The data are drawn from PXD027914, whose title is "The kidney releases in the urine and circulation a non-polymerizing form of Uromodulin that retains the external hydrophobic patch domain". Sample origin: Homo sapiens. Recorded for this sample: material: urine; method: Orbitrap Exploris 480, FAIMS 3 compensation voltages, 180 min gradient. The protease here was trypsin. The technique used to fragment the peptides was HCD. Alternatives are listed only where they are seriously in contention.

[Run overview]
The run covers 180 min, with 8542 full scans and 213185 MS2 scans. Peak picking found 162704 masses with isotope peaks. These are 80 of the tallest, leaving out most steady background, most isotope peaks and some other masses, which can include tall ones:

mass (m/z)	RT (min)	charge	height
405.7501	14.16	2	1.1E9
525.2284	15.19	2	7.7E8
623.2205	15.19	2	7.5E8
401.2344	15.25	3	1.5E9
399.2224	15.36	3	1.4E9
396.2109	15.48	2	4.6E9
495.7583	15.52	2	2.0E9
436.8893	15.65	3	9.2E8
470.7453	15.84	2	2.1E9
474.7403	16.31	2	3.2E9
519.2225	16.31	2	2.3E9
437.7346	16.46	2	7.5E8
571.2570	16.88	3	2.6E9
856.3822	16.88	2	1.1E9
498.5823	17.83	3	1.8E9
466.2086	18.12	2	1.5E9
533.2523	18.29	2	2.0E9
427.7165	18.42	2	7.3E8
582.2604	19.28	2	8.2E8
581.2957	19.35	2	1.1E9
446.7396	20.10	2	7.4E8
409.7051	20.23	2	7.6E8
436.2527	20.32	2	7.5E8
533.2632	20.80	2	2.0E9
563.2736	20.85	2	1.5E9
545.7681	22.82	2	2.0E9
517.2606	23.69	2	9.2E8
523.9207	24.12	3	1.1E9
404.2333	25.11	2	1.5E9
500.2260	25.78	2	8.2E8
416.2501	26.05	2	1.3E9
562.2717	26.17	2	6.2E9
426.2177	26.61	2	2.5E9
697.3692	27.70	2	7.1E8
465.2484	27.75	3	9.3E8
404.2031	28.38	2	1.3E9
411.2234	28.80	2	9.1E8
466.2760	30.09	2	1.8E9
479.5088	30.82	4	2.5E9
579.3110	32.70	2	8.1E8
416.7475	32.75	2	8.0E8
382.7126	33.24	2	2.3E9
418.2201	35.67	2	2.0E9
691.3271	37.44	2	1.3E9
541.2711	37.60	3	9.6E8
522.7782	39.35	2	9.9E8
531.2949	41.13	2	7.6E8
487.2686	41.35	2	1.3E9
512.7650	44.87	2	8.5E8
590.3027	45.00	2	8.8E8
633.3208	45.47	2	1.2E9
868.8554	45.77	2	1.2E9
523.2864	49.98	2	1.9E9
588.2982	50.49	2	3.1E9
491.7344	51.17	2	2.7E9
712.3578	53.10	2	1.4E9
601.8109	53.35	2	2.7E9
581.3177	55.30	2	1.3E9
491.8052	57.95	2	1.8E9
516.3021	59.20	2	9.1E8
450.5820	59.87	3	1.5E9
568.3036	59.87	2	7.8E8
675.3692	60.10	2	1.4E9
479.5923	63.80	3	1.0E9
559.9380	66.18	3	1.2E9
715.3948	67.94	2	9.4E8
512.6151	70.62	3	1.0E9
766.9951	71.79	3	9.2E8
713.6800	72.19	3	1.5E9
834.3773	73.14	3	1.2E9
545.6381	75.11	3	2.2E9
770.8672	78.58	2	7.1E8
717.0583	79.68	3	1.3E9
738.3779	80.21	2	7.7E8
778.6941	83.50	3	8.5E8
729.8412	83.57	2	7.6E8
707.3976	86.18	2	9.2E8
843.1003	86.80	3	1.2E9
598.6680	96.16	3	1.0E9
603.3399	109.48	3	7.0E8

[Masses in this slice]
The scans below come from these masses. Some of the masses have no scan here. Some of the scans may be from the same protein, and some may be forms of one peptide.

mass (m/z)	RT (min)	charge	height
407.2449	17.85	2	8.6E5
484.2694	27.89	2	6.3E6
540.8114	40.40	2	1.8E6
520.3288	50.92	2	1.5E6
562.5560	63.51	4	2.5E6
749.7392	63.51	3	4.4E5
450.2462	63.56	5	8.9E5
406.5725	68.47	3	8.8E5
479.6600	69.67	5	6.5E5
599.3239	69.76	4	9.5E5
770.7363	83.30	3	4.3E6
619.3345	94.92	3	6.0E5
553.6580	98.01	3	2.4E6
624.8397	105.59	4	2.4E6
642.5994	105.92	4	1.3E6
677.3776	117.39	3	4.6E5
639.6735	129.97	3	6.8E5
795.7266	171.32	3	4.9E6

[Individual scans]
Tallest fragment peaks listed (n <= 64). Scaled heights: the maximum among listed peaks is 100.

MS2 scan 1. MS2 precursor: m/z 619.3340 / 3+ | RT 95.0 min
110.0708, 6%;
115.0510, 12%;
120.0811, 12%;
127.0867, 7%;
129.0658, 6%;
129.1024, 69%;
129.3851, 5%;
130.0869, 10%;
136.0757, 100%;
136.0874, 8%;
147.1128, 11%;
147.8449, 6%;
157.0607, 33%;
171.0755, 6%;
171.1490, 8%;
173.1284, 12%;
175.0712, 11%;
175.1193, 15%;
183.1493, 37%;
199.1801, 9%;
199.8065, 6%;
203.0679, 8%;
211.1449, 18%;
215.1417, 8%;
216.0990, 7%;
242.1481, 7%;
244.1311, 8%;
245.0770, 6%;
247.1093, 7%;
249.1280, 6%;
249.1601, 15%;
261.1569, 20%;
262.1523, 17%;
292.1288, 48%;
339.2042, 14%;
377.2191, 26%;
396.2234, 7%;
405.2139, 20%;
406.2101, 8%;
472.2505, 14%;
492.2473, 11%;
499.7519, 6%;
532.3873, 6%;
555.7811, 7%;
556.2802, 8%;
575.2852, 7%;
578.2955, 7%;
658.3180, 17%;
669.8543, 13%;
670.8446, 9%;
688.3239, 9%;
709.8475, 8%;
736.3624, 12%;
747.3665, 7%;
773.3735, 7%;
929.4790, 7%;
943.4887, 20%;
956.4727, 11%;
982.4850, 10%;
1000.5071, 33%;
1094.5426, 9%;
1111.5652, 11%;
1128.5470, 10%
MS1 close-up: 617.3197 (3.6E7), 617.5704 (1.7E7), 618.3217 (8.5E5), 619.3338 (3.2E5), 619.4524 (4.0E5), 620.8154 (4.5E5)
Proposed peptide: AGYIIPLQGPGLTT(-18.01)TESR
How sure: 65%
Also possible: AGYIIPLQGPGLT(-18.01)TTESR (prob. 10%); AGYIIPLQGPGLTTT(-18.01)ESR (prob. 10%); AGYIIPLQGPGLTTTE(-18.01)SR (prob. 5%)
Ions assigned for the first candidate: b2 at 129.07 | immonium Y at 136.08 | y1 at 175.12 | y2 at 262.15 | b3 at 292.13 | int(PLQ) at 339.20 | a4 at 377.22 | int(PLQG) at 396.22 | b4 at 405.21 | y9++ at 472.25 | y4 at 492.25 | y11-H2O++ at 555.78 | y11-NH3++ at 556.28 | y5 at 575.29 | y6-H2O at 658.32 | y13++ at 669.85 | y9 at 943.49 | y10-H2O at 982.49 | y10 at 1000.51 | y11 at 1128.55

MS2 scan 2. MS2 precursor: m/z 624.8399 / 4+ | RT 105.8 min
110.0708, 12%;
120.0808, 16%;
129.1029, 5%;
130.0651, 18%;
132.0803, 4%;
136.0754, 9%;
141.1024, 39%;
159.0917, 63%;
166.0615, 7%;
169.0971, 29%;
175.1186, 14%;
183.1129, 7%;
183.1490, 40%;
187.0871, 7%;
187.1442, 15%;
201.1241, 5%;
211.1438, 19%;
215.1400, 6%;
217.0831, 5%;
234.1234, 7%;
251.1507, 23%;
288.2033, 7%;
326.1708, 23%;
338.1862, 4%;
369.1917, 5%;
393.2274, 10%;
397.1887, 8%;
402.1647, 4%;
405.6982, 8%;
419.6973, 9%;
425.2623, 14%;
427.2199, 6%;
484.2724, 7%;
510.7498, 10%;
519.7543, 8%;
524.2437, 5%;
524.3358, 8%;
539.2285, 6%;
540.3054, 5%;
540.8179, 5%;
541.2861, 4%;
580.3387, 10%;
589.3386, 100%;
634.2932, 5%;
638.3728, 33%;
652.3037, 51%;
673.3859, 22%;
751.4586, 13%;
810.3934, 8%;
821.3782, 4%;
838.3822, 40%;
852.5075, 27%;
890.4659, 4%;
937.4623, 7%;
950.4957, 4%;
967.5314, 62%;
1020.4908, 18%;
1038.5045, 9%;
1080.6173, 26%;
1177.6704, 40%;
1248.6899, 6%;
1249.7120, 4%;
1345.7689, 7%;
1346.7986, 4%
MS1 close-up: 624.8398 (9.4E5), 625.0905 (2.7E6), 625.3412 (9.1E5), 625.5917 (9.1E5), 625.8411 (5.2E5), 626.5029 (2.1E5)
Proposed peptide: IHSEGQWVTLPAPLDTINVHLR
How sure: 99%
Ions assigned: immonium H at 110.07 | int(PA-CO) at 141.10 | immonium W at 159.09 | int(PA) at 169.10 | y1 at 175.12 | int(VT-H2O) at 183.11 | int(LP-CO) at 183.15 | int(TL-CO) at 187.14 | int(VT) at 201.12 | int(LP) at 211.14 | int(TL) at 215.14 | int(SE) at 217.08 | b2 at 251.15 | y2 at 288.20 | int(PLD) at 326.17 | b3 at 338.19 | y10+++ at 393.23 | int(SEGQ) at 402.16 | b7++ at 419.70 | y3 at 425.26 | int(PLDT) at 427.22 | y8++ at 484.27 | b9-H2O++ at 510.75 | b9++ at 519.75 | b5 at 524.24 | y4 at 524.34 | int(PLDTI) at 540.31 | y9++ at 540.82 | y10-H2O++ at 580.34 | y10++ at 589.34 | b6-H2O at 634.29 | y5 at 638.37 | b6 at 652.30 | y12++ at 673.39 | y6 at 751.46 | a7 at 810.39 | b7 at 838.38 | y7 at 852.51 | b8 at 937.46 | y8-NH3 at 950.50 | y8 at 967.53 | b9-H2O at 1020.49 | b9 at 1038.50 | y9 at 1080.62 | y10 at 1177.67 | y11 at 1248.69 | y12 at 1345.77

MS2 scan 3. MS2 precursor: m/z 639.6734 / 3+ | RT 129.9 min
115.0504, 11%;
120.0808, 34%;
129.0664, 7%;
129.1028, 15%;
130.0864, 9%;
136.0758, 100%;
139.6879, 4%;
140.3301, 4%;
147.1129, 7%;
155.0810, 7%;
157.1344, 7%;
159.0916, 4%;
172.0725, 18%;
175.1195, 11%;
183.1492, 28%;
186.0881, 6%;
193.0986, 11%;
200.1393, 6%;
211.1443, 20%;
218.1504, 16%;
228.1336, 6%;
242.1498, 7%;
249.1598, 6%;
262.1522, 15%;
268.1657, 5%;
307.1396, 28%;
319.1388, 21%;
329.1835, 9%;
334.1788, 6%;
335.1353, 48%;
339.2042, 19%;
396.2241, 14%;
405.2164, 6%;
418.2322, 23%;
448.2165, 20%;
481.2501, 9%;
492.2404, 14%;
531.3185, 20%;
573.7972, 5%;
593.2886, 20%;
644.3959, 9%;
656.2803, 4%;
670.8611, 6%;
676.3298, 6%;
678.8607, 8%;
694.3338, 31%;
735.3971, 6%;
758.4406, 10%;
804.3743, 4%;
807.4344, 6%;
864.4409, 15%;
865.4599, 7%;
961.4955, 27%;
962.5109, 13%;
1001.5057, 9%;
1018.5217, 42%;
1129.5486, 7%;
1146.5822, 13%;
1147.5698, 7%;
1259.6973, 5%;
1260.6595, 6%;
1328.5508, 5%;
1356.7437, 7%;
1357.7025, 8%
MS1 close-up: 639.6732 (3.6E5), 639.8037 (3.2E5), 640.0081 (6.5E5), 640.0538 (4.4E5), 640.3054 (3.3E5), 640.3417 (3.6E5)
Proposed peptide: (+43.01)-AGYIIPLQGPGLTTTESR
How sure: 85%
Ions assigned: b1 at 115.05 | immonium Y at 136.08 | int(GP) at 155.08 | b2 at 172.07 | y1 at 175.12 | int(IP-CO) at 183.15 | int(QG) at 186.09 | int(IP) at 211.14 | int(LQ) at 242.15 | y2 at 262.15 | int(PGL) at 268.17 | a3 at 307.14 | int(GYI) at 334.18 | b3 at 335.14 | int(PLQ) at 339.20 | int(PLQG) at 396.22 | b4 at 448.22 | y9++ at 481.25 | y4 at 492.24 | y11++ at 573.80 | y5 at 593.29 | y6-H2O at 676.33 | y13++ at 678.86 | y6 at 694.33 | y14++ at 735.40 | y7 at 807.43 | y8 at 864.44 | y9 at 961.50 | y10-NH3 at 1001.51 | y10 at 1018.52 | y11-NH3 at 1129.55 | y11 at 1146.58

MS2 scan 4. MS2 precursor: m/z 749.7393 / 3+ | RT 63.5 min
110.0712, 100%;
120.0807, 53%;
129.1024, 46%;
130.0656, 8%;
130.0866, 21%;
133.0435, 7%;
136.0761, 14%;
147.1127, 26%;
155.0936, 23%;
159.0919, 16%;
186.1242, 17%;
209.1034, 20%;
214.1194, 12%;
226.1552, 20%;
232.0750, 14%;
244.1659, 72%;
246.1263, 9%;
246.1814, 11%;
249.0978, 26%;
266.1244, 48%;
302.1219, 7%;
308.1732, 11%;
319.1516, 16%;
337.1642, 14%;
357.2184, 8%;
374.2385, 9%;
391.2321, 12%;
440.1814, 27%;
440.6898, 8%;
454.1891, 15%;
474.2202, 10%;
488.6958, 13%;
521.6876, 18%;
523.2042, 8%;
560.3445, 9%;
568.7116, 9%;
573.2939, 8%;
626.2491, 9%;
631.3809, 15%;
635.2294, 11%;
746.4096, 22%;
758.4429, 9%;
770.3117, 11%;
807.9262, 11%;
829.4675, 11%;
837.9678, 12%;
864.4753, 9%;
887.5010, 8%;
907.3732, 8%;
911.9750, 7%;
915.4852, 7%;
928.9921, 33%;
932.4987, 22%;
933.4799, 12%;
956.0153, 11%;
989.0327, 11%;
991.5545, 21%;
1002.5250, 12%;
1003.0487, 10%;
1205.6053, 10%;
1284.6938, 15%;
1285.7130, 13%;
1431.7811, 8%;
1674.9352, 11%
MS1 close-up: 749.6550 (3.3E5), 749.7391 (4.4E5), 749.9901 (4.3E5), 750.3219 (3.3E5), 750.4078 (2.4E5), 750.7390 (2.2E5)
Proposed peptide: HQAHVAGETVARPLFLEFPK
How sure: 90%
Ions assigned: immonium H at 110.07 | immonium F at 120.08 | y1-H2O at 129.10 | y1-NH3 at 130.09 | y1 at 147.11 | int(AH) at 209.10 | y2-H2O at 226.16 | y2 at 244.17 | b2-NH3 at 249.10 | b2 at 266.12 | y5-H2O++ at 308.17 | b3-H2O at 319.15 | b3 at 337.16 | y3 at 391.23 | b4 at 474.22 | b5 at 573.29 | b15++ at 807.93 | y15-NH3++ at 829.47 | y15++ at 837.97 | b16++ at 864.48 | y16++ at 887.50 | b17++ at 928.99 | y17++ at 956.02 | y18++ at 991.55 | b18++ at 1002.53 | y15 at 1674.94

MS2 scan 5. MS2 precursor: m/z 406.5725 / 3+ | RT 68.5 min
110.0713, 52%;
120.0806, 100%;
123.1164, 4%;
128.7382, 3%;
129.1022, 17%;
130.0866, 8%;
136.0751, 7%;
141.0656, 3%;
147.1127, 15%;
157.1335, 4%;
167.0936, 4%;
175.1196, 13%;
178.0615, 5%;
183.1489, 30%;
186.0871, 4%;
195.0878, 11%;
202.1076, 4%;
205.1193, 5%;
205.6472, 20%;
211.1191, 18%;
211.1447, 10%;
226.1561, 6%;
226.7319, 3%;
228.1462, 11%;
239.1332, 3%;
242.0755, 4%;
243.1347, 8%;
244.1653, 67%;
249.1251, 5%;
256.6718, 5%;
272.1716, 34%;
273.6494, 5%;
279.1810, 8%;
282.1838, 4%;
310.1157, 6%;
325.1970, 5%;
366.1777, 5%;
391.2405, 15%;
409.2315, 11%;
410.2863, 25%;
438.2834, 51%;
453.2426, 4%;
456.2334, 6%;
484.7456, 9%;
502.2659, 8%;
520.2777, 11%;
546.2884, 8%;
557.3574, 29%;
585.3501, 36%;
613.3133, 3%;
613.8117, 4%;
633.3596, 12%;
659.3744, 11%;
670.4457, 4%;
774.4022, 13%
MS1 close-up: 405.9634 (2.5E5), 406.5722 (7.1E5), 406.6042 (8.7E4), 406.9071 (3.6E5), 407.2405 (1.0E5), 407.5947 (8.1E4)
Compared with scan 4, the neutral mass is about 1029.50 Da lighter. Shared peaks include that scan's y1, y2 and y3.
Proposed peptide: ARPLFLEFPK
How sure: 99%
Ions assigned: immonium F at 120.08 | y1-H2O at 129.10 | y1-NH3 at 130.09 | y1 at 147.11 | int(PL-CO) at 183.15 | b2-NH3 at 211.12 | int(PL) at 211.14 | y2-H2O at 226.16 | b2 at 228.15 | int(LE) at 243.13 | y2 at 244.17 | b3 at 325.20 | y3 at 391.24 | a4 at 410.29 | b4 at 438.28 | y4-H2O at 502.27 | y4 at 520.28 | a5 at 557.36 | b5 at 585.35 | y5 at 633.36

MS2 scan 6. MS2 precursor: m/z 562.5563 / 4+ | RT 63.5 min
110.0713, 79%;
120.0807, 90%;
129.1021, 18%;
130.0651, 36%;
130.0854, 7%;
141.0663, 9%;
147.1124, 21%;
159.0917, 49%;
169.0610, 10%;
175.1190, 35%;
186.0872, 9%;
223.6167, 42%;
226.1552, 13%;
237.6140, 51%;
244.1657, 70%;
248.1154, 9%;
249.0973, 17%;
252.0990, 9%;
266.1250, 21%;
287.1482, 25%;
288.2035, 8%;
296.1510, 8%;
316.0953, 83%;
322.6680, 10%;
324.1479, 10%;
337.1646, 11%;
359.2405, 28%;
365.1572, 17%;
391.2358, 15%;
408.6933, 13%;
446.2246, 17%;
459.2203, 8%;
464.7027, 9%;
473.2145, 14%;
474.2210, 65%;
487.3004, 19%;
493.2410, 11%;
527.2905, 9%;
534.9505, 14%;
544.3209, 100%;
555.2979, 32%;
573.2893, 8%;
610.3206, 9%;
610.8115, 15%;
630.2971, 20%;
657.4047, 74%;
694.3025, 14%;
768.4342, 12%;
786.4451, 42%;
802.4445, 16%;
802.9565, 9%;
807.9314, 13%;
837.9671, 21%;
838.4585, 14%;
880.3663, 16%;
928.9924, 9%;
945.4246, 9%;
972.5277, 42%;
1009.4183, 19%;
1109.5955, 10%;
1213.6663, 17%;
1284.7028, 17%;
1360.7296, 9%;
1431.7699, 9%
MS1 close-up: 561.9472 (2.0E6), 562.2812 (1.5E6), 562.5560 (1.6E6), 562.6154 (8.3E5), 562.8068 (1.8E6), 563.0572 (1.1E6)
The same neutral mass as scan 4, in a different charge state and at about the same time. The peaks in common include that scan's b4, b5, b15++, b17++, y1, y2, y3 and y15++.
Proposed peptide: HQAHVAGETVARPLFLEFPK
How sure: 90%
Ions assigned: immonium H at 110.07 | immonium F at 120.08 | y1-H2O at 129.10 | y1-NH3 at 130.09 | y1 at 147.11 | y2-H2O at 226.16 | b4++ at 237.61 | y2 at 244.17 | b2-H2O at 248.12 | b2-NH3 at 249.10 | b2 at 266.13 | b5++ at 287.15 | b6++ at 322.67 | b3 at 337.16 | y3 at 391.24 | a4 at 446.22 | b4 at 474.22 | b5 at 573.29 | y14++ at 802.44 | b15++ at 807.93 | y15++ at 837.97 | b17++ at 928.99

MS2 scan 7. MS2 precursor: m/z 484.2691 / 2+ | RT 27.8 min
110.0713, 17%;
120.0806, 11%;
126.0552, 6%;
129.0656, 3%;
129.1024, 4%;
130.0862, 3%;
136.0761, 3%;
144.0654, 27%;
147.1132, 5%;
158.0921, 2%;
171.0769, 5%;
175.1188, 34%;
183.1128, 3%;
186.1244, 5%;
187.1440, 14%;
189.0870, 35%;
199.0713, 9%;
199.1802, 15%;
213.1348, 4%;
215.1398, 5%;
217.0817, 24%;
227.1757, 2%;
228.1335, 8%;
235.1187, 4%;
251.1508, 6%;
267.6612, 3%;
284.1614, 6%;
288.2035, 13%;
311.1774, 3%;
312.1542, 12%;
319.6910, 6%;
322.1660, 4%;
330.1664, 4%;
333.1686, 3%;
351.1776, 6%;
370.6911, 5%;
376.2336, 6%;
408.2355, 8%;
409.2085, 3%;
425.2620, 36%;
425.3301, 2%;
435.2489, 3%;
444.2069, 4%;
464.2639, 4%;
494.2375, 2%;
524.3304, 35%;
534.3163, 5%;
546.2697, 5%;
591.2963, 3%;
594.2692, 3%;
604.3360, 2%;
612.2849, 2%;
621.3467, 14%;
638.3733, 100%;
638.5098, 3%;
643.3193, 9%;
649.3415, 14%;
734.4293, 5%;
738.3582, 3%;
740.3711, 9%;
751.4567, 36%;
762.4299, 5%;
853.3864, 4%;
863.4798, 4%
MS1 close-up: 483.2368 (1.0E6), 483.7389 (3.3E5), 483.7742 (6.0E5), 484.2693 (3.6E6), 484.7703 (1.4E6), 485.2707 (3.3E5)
Against scan 2, this peptide measures about 1528.81 Da lighter. Shared peaks include that scan's y1, y2, y3, y4, y5 and y6.
Proposed peptide: DTINVHLR
How sure: 99%
Ions assigned: immonium H at 110.07 | y1-NH3 at 158.09 | y1 at 175.12 | int(TI-CO) at 187.14 | a2 at 189.09 | b2-H2O at 199.07 | int(TI) at 215.14 | b2 at 217.08 | int(IN) at 228.13 | int(HL) at 251.15 | y2 at 288.20 | y5-NH3++ at 311.18 | b3-H2O at 312.15 | y5++ at 319.69 | b3 at 330.17 | int(NVH) at 351.18 | y6++ at 376.23 | y3-NH3 at 408.24 | y3 at 425.26 | b4 at 444.21 | int(INVH) at 464.26 | y4 at 524.33 | y5-NH3 at 621.35 | y5 at 638.37 | y6-NH3 at 734.43 | y6 at 751.46

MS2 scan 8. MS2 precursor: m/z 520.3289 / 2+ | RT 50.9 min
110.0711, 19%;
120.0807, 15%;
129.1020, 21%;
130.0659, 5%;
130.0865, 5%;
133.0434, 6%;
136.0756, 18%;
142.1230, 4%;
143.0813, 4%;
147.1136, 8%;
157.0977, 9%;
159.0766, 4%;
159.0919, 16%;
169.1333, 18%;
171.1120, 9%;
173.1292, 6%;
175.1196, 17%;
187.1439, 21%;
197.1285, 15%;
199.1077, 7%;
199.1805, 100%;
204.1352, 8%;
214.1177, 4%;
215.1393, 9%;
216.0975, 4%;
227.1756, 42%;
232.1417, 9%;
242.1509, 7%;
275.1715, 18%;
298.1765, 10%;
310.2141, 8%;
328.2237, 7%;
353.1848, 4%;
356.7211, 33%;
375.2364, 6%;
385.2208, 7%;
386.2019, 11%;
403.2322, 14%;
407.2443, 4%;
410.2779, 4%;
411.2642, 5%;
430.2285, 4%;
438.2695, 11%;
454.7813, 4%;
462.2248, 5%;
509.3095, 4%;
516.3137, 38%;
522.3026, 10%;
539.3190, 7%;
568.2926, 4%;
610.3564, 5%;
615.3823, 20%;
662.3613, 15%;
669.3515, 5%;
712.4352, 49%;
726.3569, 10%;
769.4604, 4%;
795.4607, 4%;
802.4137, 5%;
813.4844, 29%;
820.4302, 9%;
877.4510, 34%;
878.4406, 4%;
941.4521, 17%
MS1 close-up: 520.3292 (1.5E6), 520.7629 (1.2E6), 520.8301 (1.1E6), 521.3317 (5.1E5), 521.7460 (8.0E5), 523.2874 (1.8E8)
Proposed peptide: LITPVLQAGK
How sure: 99%
Ions assigned: y1-H2O at 129.10 | y1-NH3 at 130.09 | y1 at 147.11 | int(PV-CO) at 169.13 | int(TP-CO) at 171.11 | int(IT-CO) at 187.14 | int(PV) at 197.13 | int(TP) at 199.11 | a2 at 199.18 | y2 at 204.14 | int(IT) at 215.14 | b2 at 227.18 | int(LQ) at 242.15 | y3 at 275.17 | int(TPV) at 298.18 | b3-H2O at 310.21 | b3 at 328.22 | y7++ at 356.72 | y4-H2O at 385.22 | y4-NH3 at 386.20 | y4 at 403.23 | y8++ at 407.24 | int(PVLQ) at 438.27 | y9-H2O++ at 454.78 | int(PVLQA) at 509.31 | y5 at 516.31 | y6 at 615.38 | y7 at 712.44 | y8 at 813.48

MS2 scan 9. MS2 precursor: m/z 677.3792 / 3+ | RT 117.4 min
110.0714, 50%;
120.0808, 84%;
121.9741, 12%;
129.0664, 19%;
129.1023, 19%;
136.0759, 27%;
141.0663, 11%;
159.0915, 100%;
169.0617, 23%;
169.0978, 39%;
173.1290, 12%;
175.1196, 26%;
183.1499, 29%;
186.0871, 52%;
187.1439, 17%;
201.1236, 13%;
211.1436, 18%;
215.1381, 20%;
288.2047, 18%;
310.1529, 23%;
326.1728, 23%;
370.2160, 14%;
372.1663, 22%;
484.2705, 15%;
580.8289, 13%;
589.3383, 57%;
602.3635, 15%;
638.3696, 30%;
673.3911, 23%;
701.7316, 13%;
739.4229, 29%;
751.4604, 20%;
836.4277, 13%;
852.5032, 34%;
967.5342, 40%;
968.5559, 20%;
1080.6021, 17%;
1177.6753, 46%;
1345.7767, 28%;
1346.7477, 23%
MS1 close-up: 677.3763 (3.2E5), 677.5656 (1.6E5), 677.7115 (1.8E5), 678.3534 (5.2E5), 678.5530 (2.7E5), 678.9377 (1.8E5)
Against scan 2, this peptide measures about 466.21 Da lighter. The peaks in common include scan 2's y7, y8, y8++, y9, y10, y10++, y12 and y12++. Shifted by that mass: that scan's b6 to 186.09 (b2 here), b7 to 372.17 (b3 here).
Proposed peptide: GQWVTLPAPLDTINVHLR
How sure: 99%
Ions assigned: immonium H at 110.07 | immonium W at 159.09 | b2-NH3 at 169.06 | int(PA) at 169.10 | int(VT-CO) at 173.13 | y1 at 175.12 | int(LP-CO) at 183.15 | b2 at 186.09 | int(TL-CO) at 187.14 | int(VT) at 201.12 | int(LP) at 211.14 | int(TL) at 215.14 | y2 at 288.20 | int(PLD) at 326.17 | b3 at 372.17 | y8++ at 484.27 | y10-NH3++ at 580.83 | y10++ at 589.34 | y5 at 638.37 | y12++ at 673.39 | y6 at 751.46 | b8-NH3 at 836.43 | y7 at 852.50 | y8 at 967.53 | y9 at 1080.60 | y10 at 1177.68 | y12 at 1345.78

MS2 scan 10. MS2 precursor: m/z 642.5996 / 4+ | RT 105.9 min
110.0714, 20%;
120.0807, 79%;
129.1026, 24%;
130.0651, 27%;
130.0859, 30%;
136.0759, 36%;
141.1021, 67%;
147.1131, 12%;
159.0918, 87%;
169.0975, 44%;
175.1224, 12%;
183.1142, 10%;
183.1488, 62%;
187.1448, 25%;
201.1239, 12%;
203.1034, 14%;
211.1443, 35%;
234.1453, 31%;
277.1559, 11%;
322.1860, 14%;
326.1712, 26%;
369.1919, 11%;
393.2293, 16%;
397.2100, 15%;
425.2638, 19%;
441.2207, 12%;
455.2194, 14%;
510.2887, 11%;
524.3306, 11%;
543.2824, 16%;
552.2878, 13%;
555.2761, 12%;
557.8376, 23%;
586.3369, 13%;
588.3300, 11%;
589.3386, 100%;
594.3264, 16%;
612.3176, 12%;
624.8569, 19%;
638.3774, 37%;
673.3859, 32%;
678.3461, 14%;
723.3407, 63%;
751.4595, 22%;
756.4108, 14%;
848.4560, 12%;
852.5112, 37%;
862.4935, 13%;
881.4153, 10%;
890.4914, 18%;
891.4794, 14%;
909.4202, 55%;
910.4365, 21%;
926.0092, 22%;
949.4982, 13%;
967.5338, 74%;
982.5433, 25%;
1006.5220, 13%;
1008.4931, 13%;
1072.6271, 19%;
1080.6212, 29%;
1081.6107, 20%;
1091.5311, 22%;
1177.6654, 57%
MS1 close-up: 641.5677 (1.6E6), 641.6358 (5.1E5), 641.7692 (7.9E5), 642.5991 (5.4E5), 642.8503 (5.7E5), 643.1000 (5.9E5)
Against scan 2, this peptide measures about 71.04 Da heavier. Shared peaks include that scan's y6, y7, y8, y9, y10, y10++, y10+++ and y12++. Moved by the same mass, divided by the ion's charge: scan 2's b2 to 322.19 (b3 here), b6 to 723.34 (b7 here), b7 to 909.42 (b8 here), b7++ to 455.22 (b8++ here), b8 to 1008.49 (b9 here).
Proposed peptide: AIHSEGQWVTLPAPLDTINVHLR
How sure: 99%
Ions assigned: immonium H at 110.07 | int(PA-CO) at 141.10 | immonium W at 159.09 | int(PA) at 169.10 | y1 at 175.12 | int(VT-H2O) at 183.11 | int(LP-CO) at 183.15 | int(VT) at 201.12 | int(LP) at 211.14 | b3 at 322.19 | int(PLD) at 326.17 | y10+++ at 393.23 | int(APLD) at 397.21 | y3 at 425.26 | b8++ at 455.22 | y4 at 524.33 | b10++ at 555.28 | y10++ at 589.34 | y11++ at 624.86 | y5 at 638.38 | y12++ at 673.39 | b7 at 723.34 | y6 at 751.46 | y7 at 852.51 | b8 at 909.42 | y8 at 967.53 | b9 at 1008.49 | y9 at 1080.62 | b10-H2O at 1091.53 | y10 at 1177.67

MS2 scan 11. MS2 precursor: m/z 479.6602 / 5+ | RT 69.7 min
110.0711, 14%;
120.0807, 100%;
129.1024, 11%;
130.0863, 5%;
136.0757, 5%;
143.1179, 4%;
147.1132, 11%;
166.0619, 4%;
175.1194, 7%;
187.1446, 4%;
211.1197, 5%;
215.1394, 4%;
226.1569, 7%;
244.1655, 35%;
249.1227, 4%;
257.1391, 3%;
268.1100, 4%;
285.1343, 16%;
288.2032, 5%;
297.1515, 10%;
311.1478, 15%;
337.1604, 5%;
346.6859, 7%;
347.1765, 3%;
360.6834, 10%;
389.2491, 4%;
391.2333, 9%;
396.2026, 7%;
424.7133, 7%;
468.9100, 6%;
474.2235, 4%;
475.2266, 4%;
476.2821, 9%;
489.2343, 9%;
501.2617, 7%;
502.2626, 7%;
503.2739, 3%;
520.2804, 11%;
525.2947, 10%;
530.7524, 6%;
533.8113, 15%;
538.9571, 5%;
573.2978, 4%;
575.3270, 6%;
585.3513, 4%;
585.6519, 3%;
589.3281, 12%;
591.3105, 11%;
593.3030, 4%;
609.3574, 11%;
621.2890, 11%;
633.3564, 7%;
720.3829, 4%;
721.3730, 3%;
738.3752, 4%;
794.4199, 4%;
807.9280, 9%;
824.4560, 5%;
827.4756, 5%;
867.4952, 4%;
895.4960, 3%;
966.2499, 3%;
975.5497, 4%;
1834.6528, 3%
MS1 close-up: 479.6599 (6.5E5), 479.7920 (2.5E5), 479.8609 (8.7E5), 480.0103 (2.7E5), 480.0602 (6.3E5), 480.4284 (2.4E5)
Against scan 6, this peptide measures about 147.07 Da heavier. Shared peaks include scan 6's y1, y2 and y3. Moved by the same mass, divided by the ion's charge: that scan's b4 to 621.29 (b5 here), b4++ to 311.15 (b5++ here), b5++ to 360.68 (b6++ here), b6++ to 396.20 (b7++ here).
Proposed peptide: FHQAHVAGETVARPLFLEFPK
How sure: 99%
Ions assigned: immonium H at 110.07 | immonium F at 120.08 | y1-H2O at 129.10 | y1-NH3 at 130.09 | y1 at 147.11 | y2-H2O at 226.16 | y2 at 244.17 | a2 at 257.14 | b2 at 285.13 | b5++ at 311.15 | int(HQA) at 337.16 | b6++ at 360.68 | y3 at 391.23 | b7++ at 396.20 | b8++ at 424.71 | b13+++ at 468.91 | int(HQAH) at 474.22 | b9++ at 489.23 | b14+++ at 501.26 | y4-H2O at 502.26 | y4 at 520.28 | b10-H2O++ at 530.75 | b15+++ at 538.96 | y10++ at 609.36 | b5 at 621.29 | y5 at 633.36 | b15++ at 807.93

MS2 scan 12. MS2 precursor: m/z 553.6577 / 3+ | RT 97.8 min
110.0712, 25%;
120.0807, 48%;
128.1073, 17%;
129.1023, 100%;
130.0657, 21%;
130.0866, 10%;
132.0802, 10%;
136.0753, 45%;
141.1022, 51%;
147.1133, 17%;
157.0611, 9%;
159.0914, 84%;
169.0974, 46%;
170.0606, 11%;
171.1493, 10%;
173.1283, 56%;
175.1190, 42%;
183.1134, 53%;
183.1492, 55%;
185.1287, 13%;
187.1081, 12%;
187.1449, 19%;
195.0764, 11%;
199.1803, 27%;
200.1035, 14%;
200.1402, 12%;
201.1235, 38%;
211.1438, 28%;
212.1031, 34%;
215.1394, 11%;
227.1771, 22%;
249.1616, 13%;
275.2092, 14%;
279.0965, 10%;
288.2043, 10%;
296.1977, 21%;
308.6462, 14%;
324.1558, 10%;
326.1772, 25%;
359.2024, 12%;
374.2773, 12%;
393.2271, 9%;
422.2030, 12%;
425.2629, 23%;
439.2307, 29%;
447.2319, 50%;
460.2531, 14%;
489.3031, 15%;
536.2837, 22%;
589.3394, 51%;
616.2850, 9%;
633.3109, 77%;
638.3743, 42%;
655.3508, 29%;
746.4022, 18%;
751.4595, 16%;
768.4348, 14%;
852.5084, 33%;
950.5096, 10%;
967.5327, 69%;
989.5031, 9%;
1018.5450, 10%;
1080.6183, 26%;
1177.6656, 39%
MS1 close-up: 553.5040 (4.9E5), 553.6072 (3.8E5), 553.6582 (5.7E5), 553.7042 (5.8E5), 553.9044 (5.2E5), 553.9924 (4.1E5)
Against scan 9, the neutral mass is about 371.16 Da lighter. Recurring here: scan 9's y2, y5, y6, y7, y8, y9, y10 and y10++.
Proposed peptide: VTLPAPLDTINVHLR
How sure: 99%
Ions assigned: immonium H at 110.07 | a2 at 173.13 | y1 at 175.12 | b2-H2O at 183.11 | b2 at 201.12 | y2 at 288.20 | b3-H2O at 296.20 | y3 at 425.26 | y10++ at 589.34 | y5 at 638.37 | y6 at 751.46 | y7 at 852.51 | y8-NH3 at 950.51 | y8 at 967.53 | y9 at 1080.62 | y10 at 1177.67

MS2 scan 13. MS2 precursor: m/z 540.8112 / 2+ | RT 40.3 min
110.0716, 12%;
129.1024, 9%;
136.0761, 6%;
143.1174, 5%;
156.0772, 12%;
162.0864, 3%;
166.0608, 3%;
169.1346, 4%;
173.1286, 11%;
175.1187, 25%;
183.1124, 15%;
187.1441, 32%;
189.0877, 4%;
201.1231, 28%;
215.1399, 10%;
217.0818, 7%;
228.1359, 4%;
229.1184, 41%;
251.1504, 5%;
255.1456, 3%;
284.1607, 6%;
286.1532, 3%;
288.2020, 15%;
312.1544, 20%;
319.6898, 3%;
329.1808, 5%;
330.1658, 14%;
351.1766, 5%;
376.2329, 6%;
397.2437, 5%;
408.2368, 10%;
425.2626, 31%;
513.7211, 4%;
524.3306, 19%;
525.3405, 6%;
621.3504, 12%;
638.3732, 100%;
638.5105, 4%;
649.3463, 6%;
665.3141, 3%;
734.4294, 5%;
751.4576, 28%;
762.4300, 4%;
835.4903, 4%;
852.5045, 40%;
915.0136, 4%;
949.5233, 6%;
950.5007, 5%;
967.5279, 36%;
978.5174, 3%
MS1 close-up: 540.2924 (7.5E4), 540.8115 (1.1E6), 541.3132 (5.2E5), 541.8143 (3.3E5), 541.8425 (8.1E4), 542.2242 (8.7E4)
Relative to scan 7, the neutral mass is about 113.08 Da heavier. Shared peaks include scan 7's y1, y2, y3, y4, y5, y5++, y6 and y6++. Shifted by that mass: that scan's b2 to 330.17 (b3 here).
Proposed peptide: LDTINVHLR
How sure: 99%
Ions assigned: immonium H at 110.07 | y1 at 175.12 | int(TI-CO) at 187.14 | int(DT-CO) at 189.09 | a2 at 201.12 | int(TI) at 215.14 | int(DT) at 217.08 | int(IN) at 228.14 | b2 at 229.12 | int(HL) at 251.15 | y2 at 288.20 | b3-H2O at 312.15 | y5++ at 319.69 | int(TIN) at 329.18 | b3 at 330.17 | int(NVH) at 351.18 | y6++ at 376.23 | y3-NH3 at 408.24 | y3 at 425.26 | y4 at 524.33 | y5-NH3 at 621.35 | y5 at 638.37 | y6-NH3 at 734.43 | y6 at 751.46 | y7 at 852.50 | y8-H2O at 949.52 | y8-NH3 at 950.50 | y8 at 967.53

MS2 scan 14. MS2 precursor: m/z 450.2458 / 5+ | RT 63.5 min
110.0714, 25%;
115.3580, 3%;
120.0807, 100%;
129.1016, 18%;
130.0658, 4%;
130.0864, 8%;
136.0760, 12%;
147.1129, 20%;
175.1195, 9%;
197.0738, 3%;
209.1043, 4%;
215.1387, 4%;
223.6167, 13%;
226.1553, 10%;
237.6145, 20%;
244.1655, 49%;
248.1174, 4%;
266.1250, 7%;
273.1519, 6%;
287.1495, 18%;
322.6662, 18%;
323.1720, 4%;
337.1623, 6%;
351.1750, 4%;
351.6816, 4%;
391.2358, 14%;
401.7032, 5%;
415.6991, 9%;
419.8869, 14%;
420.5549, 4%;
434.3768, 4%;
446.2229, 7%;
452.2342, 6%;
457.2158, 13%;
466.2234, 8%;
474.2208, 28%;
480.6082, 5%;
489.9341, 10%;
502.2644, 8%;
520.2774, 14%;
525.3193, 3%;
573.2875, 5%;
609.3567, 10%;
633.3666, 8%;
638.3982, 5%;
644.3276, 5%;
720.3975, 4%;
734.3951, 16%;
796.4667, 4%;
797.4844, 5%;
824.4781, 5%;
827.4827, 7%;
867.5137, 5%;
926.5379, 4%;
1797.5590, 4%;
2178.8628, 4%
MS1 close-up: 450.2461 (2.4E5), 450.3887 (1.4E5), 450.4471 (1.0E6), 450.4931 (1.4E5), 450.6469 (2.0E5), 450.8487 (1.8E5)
The same neutral mass as scan 4, at another charge and at about the same time. Recurring here: that scan's b2, b3, b4, b5, y1, y2 and y3.
Proposed peptide: HQAHVAGETVARPLFLEFPK
How sure: 99%
Ions assigned: immonium H at 110.07 | immonium F at 120.08 | y1-H2O at 129.10 | y1-NH3 at 130.09 | y1 at 147.11 | int(AH) at 209.10 | y2-H2O at 226.16 | b4++ at 237.61 | y2 at 244.17 | b2-H2O at 248.12 | b2 at 266.13 | b5++ at 287.15 | b6++ at 322.67 | b3 at 337.16 | b7++ at 351.18 | y3 at 391.24 | b8++ at 415.70 | b12+++ at 419.89 | a4 at 446.22 | b13+++ at 452.23 | b9-H2O++ at 457.22 | b9++ at 466.22 | b4 at 474.22 | b14+++ at 489.93 | y4-H2O at 502.26 | y4 at 520.28 | b5 at 573.29 | y10++ at 609.36 | y5 at 633.37 | b6 at 644.33 | b14++ at 734.40

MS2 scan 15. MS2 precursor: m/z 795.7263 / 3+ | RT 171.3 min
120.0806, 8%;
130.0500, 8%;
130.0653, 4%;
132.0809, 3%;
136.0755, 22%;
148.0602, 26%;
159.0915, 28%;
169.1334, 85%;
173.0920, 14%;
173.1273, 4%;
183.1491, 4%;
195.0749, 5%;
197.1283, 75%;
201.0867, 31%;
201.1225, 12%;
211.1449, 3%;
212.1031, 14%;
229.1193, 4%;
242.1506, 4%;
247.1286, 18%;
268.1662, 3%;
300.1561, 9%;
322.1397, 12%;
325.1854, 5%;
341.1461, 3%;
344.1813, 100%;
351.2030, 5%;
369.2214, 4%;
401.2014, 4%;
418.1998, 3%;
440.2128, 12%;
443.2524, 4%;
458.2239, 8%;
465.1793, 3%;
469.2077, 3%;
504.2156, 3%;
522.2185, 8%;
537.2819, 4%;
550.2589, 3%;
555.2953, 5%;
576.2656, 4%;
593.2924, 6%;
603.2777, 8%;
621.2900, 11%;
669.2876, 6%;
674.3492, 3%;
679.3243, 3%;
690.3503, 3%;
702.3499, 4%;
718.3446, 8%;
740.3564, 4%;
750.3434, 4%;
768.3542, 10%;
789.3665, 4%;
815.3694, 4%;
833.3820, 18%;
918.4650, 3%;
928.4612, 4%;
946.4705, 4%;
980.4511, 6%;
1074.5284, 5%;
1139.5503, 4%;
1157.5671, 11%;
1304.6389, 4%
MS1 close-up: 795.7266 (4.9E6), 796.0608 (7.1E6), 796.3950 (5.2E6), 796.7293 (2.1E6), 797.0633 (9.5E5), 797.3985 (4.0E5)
Proposed peptide: AEVTGYFPLGTWYDLQTVPVE
How sure: 99%
Ions assigned: immonium F at 120.08 | y1-H2O at 130.05 | immonium Y at 136.08 | y1 at 148.06 | immonium W at 159.09 | int(VP-CO) at 169.13 | a2 at 173.09 | int(VT-CO) at 173.13 | int(PL-CO) at 183.15 | int(VP) at 197.13 | b2 at 201.09 | int(VT) at 201.12 | int(PL) at 211.14 | y2-H2O at 229.12 | int(LQ) at 242.15 | y2 at 247.13 | int(PLG) at 268.17 | b3 at 300.16 | int(TGY) at 322.14 | y3 at 344.18 | b4 at 401.20 | b5-H2O at 440.21 | y4 at 443.25 | b5 at 458.22 | int(WYD) at 465.18 | int(TGYF) at 469.21 | int(PLGTW) at 555.30 | a6 at 593.29 | b6-H2O at 603.28 | b6 at 621.29 | a7 at 740.36 | b7-H2O at 750.34 | b7 at 768.35 | b12-H2O at 1304.64

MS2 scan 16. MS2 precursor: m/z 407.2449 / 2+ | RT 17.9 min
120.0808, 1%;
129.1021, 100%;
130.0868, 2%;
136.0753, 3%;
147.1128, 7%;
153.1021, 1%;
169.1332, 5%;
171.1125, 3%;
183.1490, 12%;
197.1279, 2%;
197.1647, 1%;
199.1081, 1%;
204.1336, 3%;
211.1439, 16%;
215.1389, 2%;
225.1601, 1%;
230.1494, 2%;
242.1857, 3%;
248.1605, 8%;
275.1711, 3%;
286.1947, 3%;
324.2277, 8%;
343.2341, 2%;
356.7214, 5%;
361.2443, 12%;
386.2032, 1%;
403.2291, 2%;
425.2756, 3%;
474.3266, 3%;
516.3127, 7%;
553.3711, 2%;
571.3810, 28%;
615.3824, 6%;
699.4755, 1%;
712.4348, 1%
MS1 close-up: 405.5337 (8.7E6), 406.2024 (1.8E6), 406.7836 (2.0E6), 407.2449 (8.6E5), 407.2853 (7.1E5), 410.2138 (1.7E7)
Relative to scan 8, the neutral mass is about 226.17 Da lighter. The peaks in common include that scan's y1, y2, y3, y4, y5, y6, y7 and y7++.
Proposed peptide: TPVLQAGK
How sure: 99%
Ions assigned: y1-H2O at 129.10 | y1-NH3 at 130.09 | y1 at 147.11 | a2 at 171.11 | b2 at 199.11 | y2 at 204.13 | y3 at 275.17 | y7++ at 356.72 | y4-NH3 at 386.20 | y4 at 403.23 | y5 at 516.31 | y6 at 615.38 | y7 at 712.43

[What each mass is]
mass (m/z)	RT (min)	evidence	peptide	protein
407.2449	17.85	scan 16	TPVLQAGK	GAA
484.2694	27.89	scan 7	DTINVHLR	GAA
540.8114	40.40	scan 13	LDTINVHLR	GAA
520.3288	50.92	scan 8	LITPVLQAGK	GAA
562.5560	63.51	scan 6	HQAHVAGETVARPLFLEFPK	GAA
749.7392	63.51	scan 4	HQAHVAGETVARPLFLEFPK	GAA
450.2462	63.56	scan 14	HQAHVAGETVARPLFLEFPK	GAA
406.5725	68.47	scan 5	ARPLFLEFPK	GAA
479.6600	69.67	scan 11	FHQAHVAGETVARPLFLEFPK	GAA
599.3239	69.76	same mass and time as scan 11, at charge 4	FHQAHVAGETVARPLFLEFPK	GAA
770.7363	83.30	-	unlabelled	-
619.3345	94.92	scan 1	AGYIIPLQGPGLTT(-18.01)TESR (site uncertain)	GAA
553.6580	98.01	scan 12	VTLPAPLDTINVHLR	GAA
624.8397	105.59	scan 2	IHSEGQWVTLPAPLDTINVHLR	GAA
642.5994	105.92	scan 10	AIHSEGQWVTLPAPLDTINVHLR	GAA
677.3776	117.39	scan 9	GQWVTLPAPLDTINVHLR	GAA
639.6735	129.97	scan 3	(+43.01)-AGYIIPLQGPGLTTTESR	GAA
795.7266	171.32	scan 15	AEVTGYFPLGTWYDLQTVPVE	GAA

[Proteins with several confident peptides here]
- Scans 1, 2, 3, 4, 5, 6, 7, 8, 9, 10, 11, 12, 13, 14, 15 and 16: 13 peptides of Lysosomal alpha-glucosidase (GAA, P10253). These scans cover residues 713-733, 751-781 and 797-837 of its 952 residues.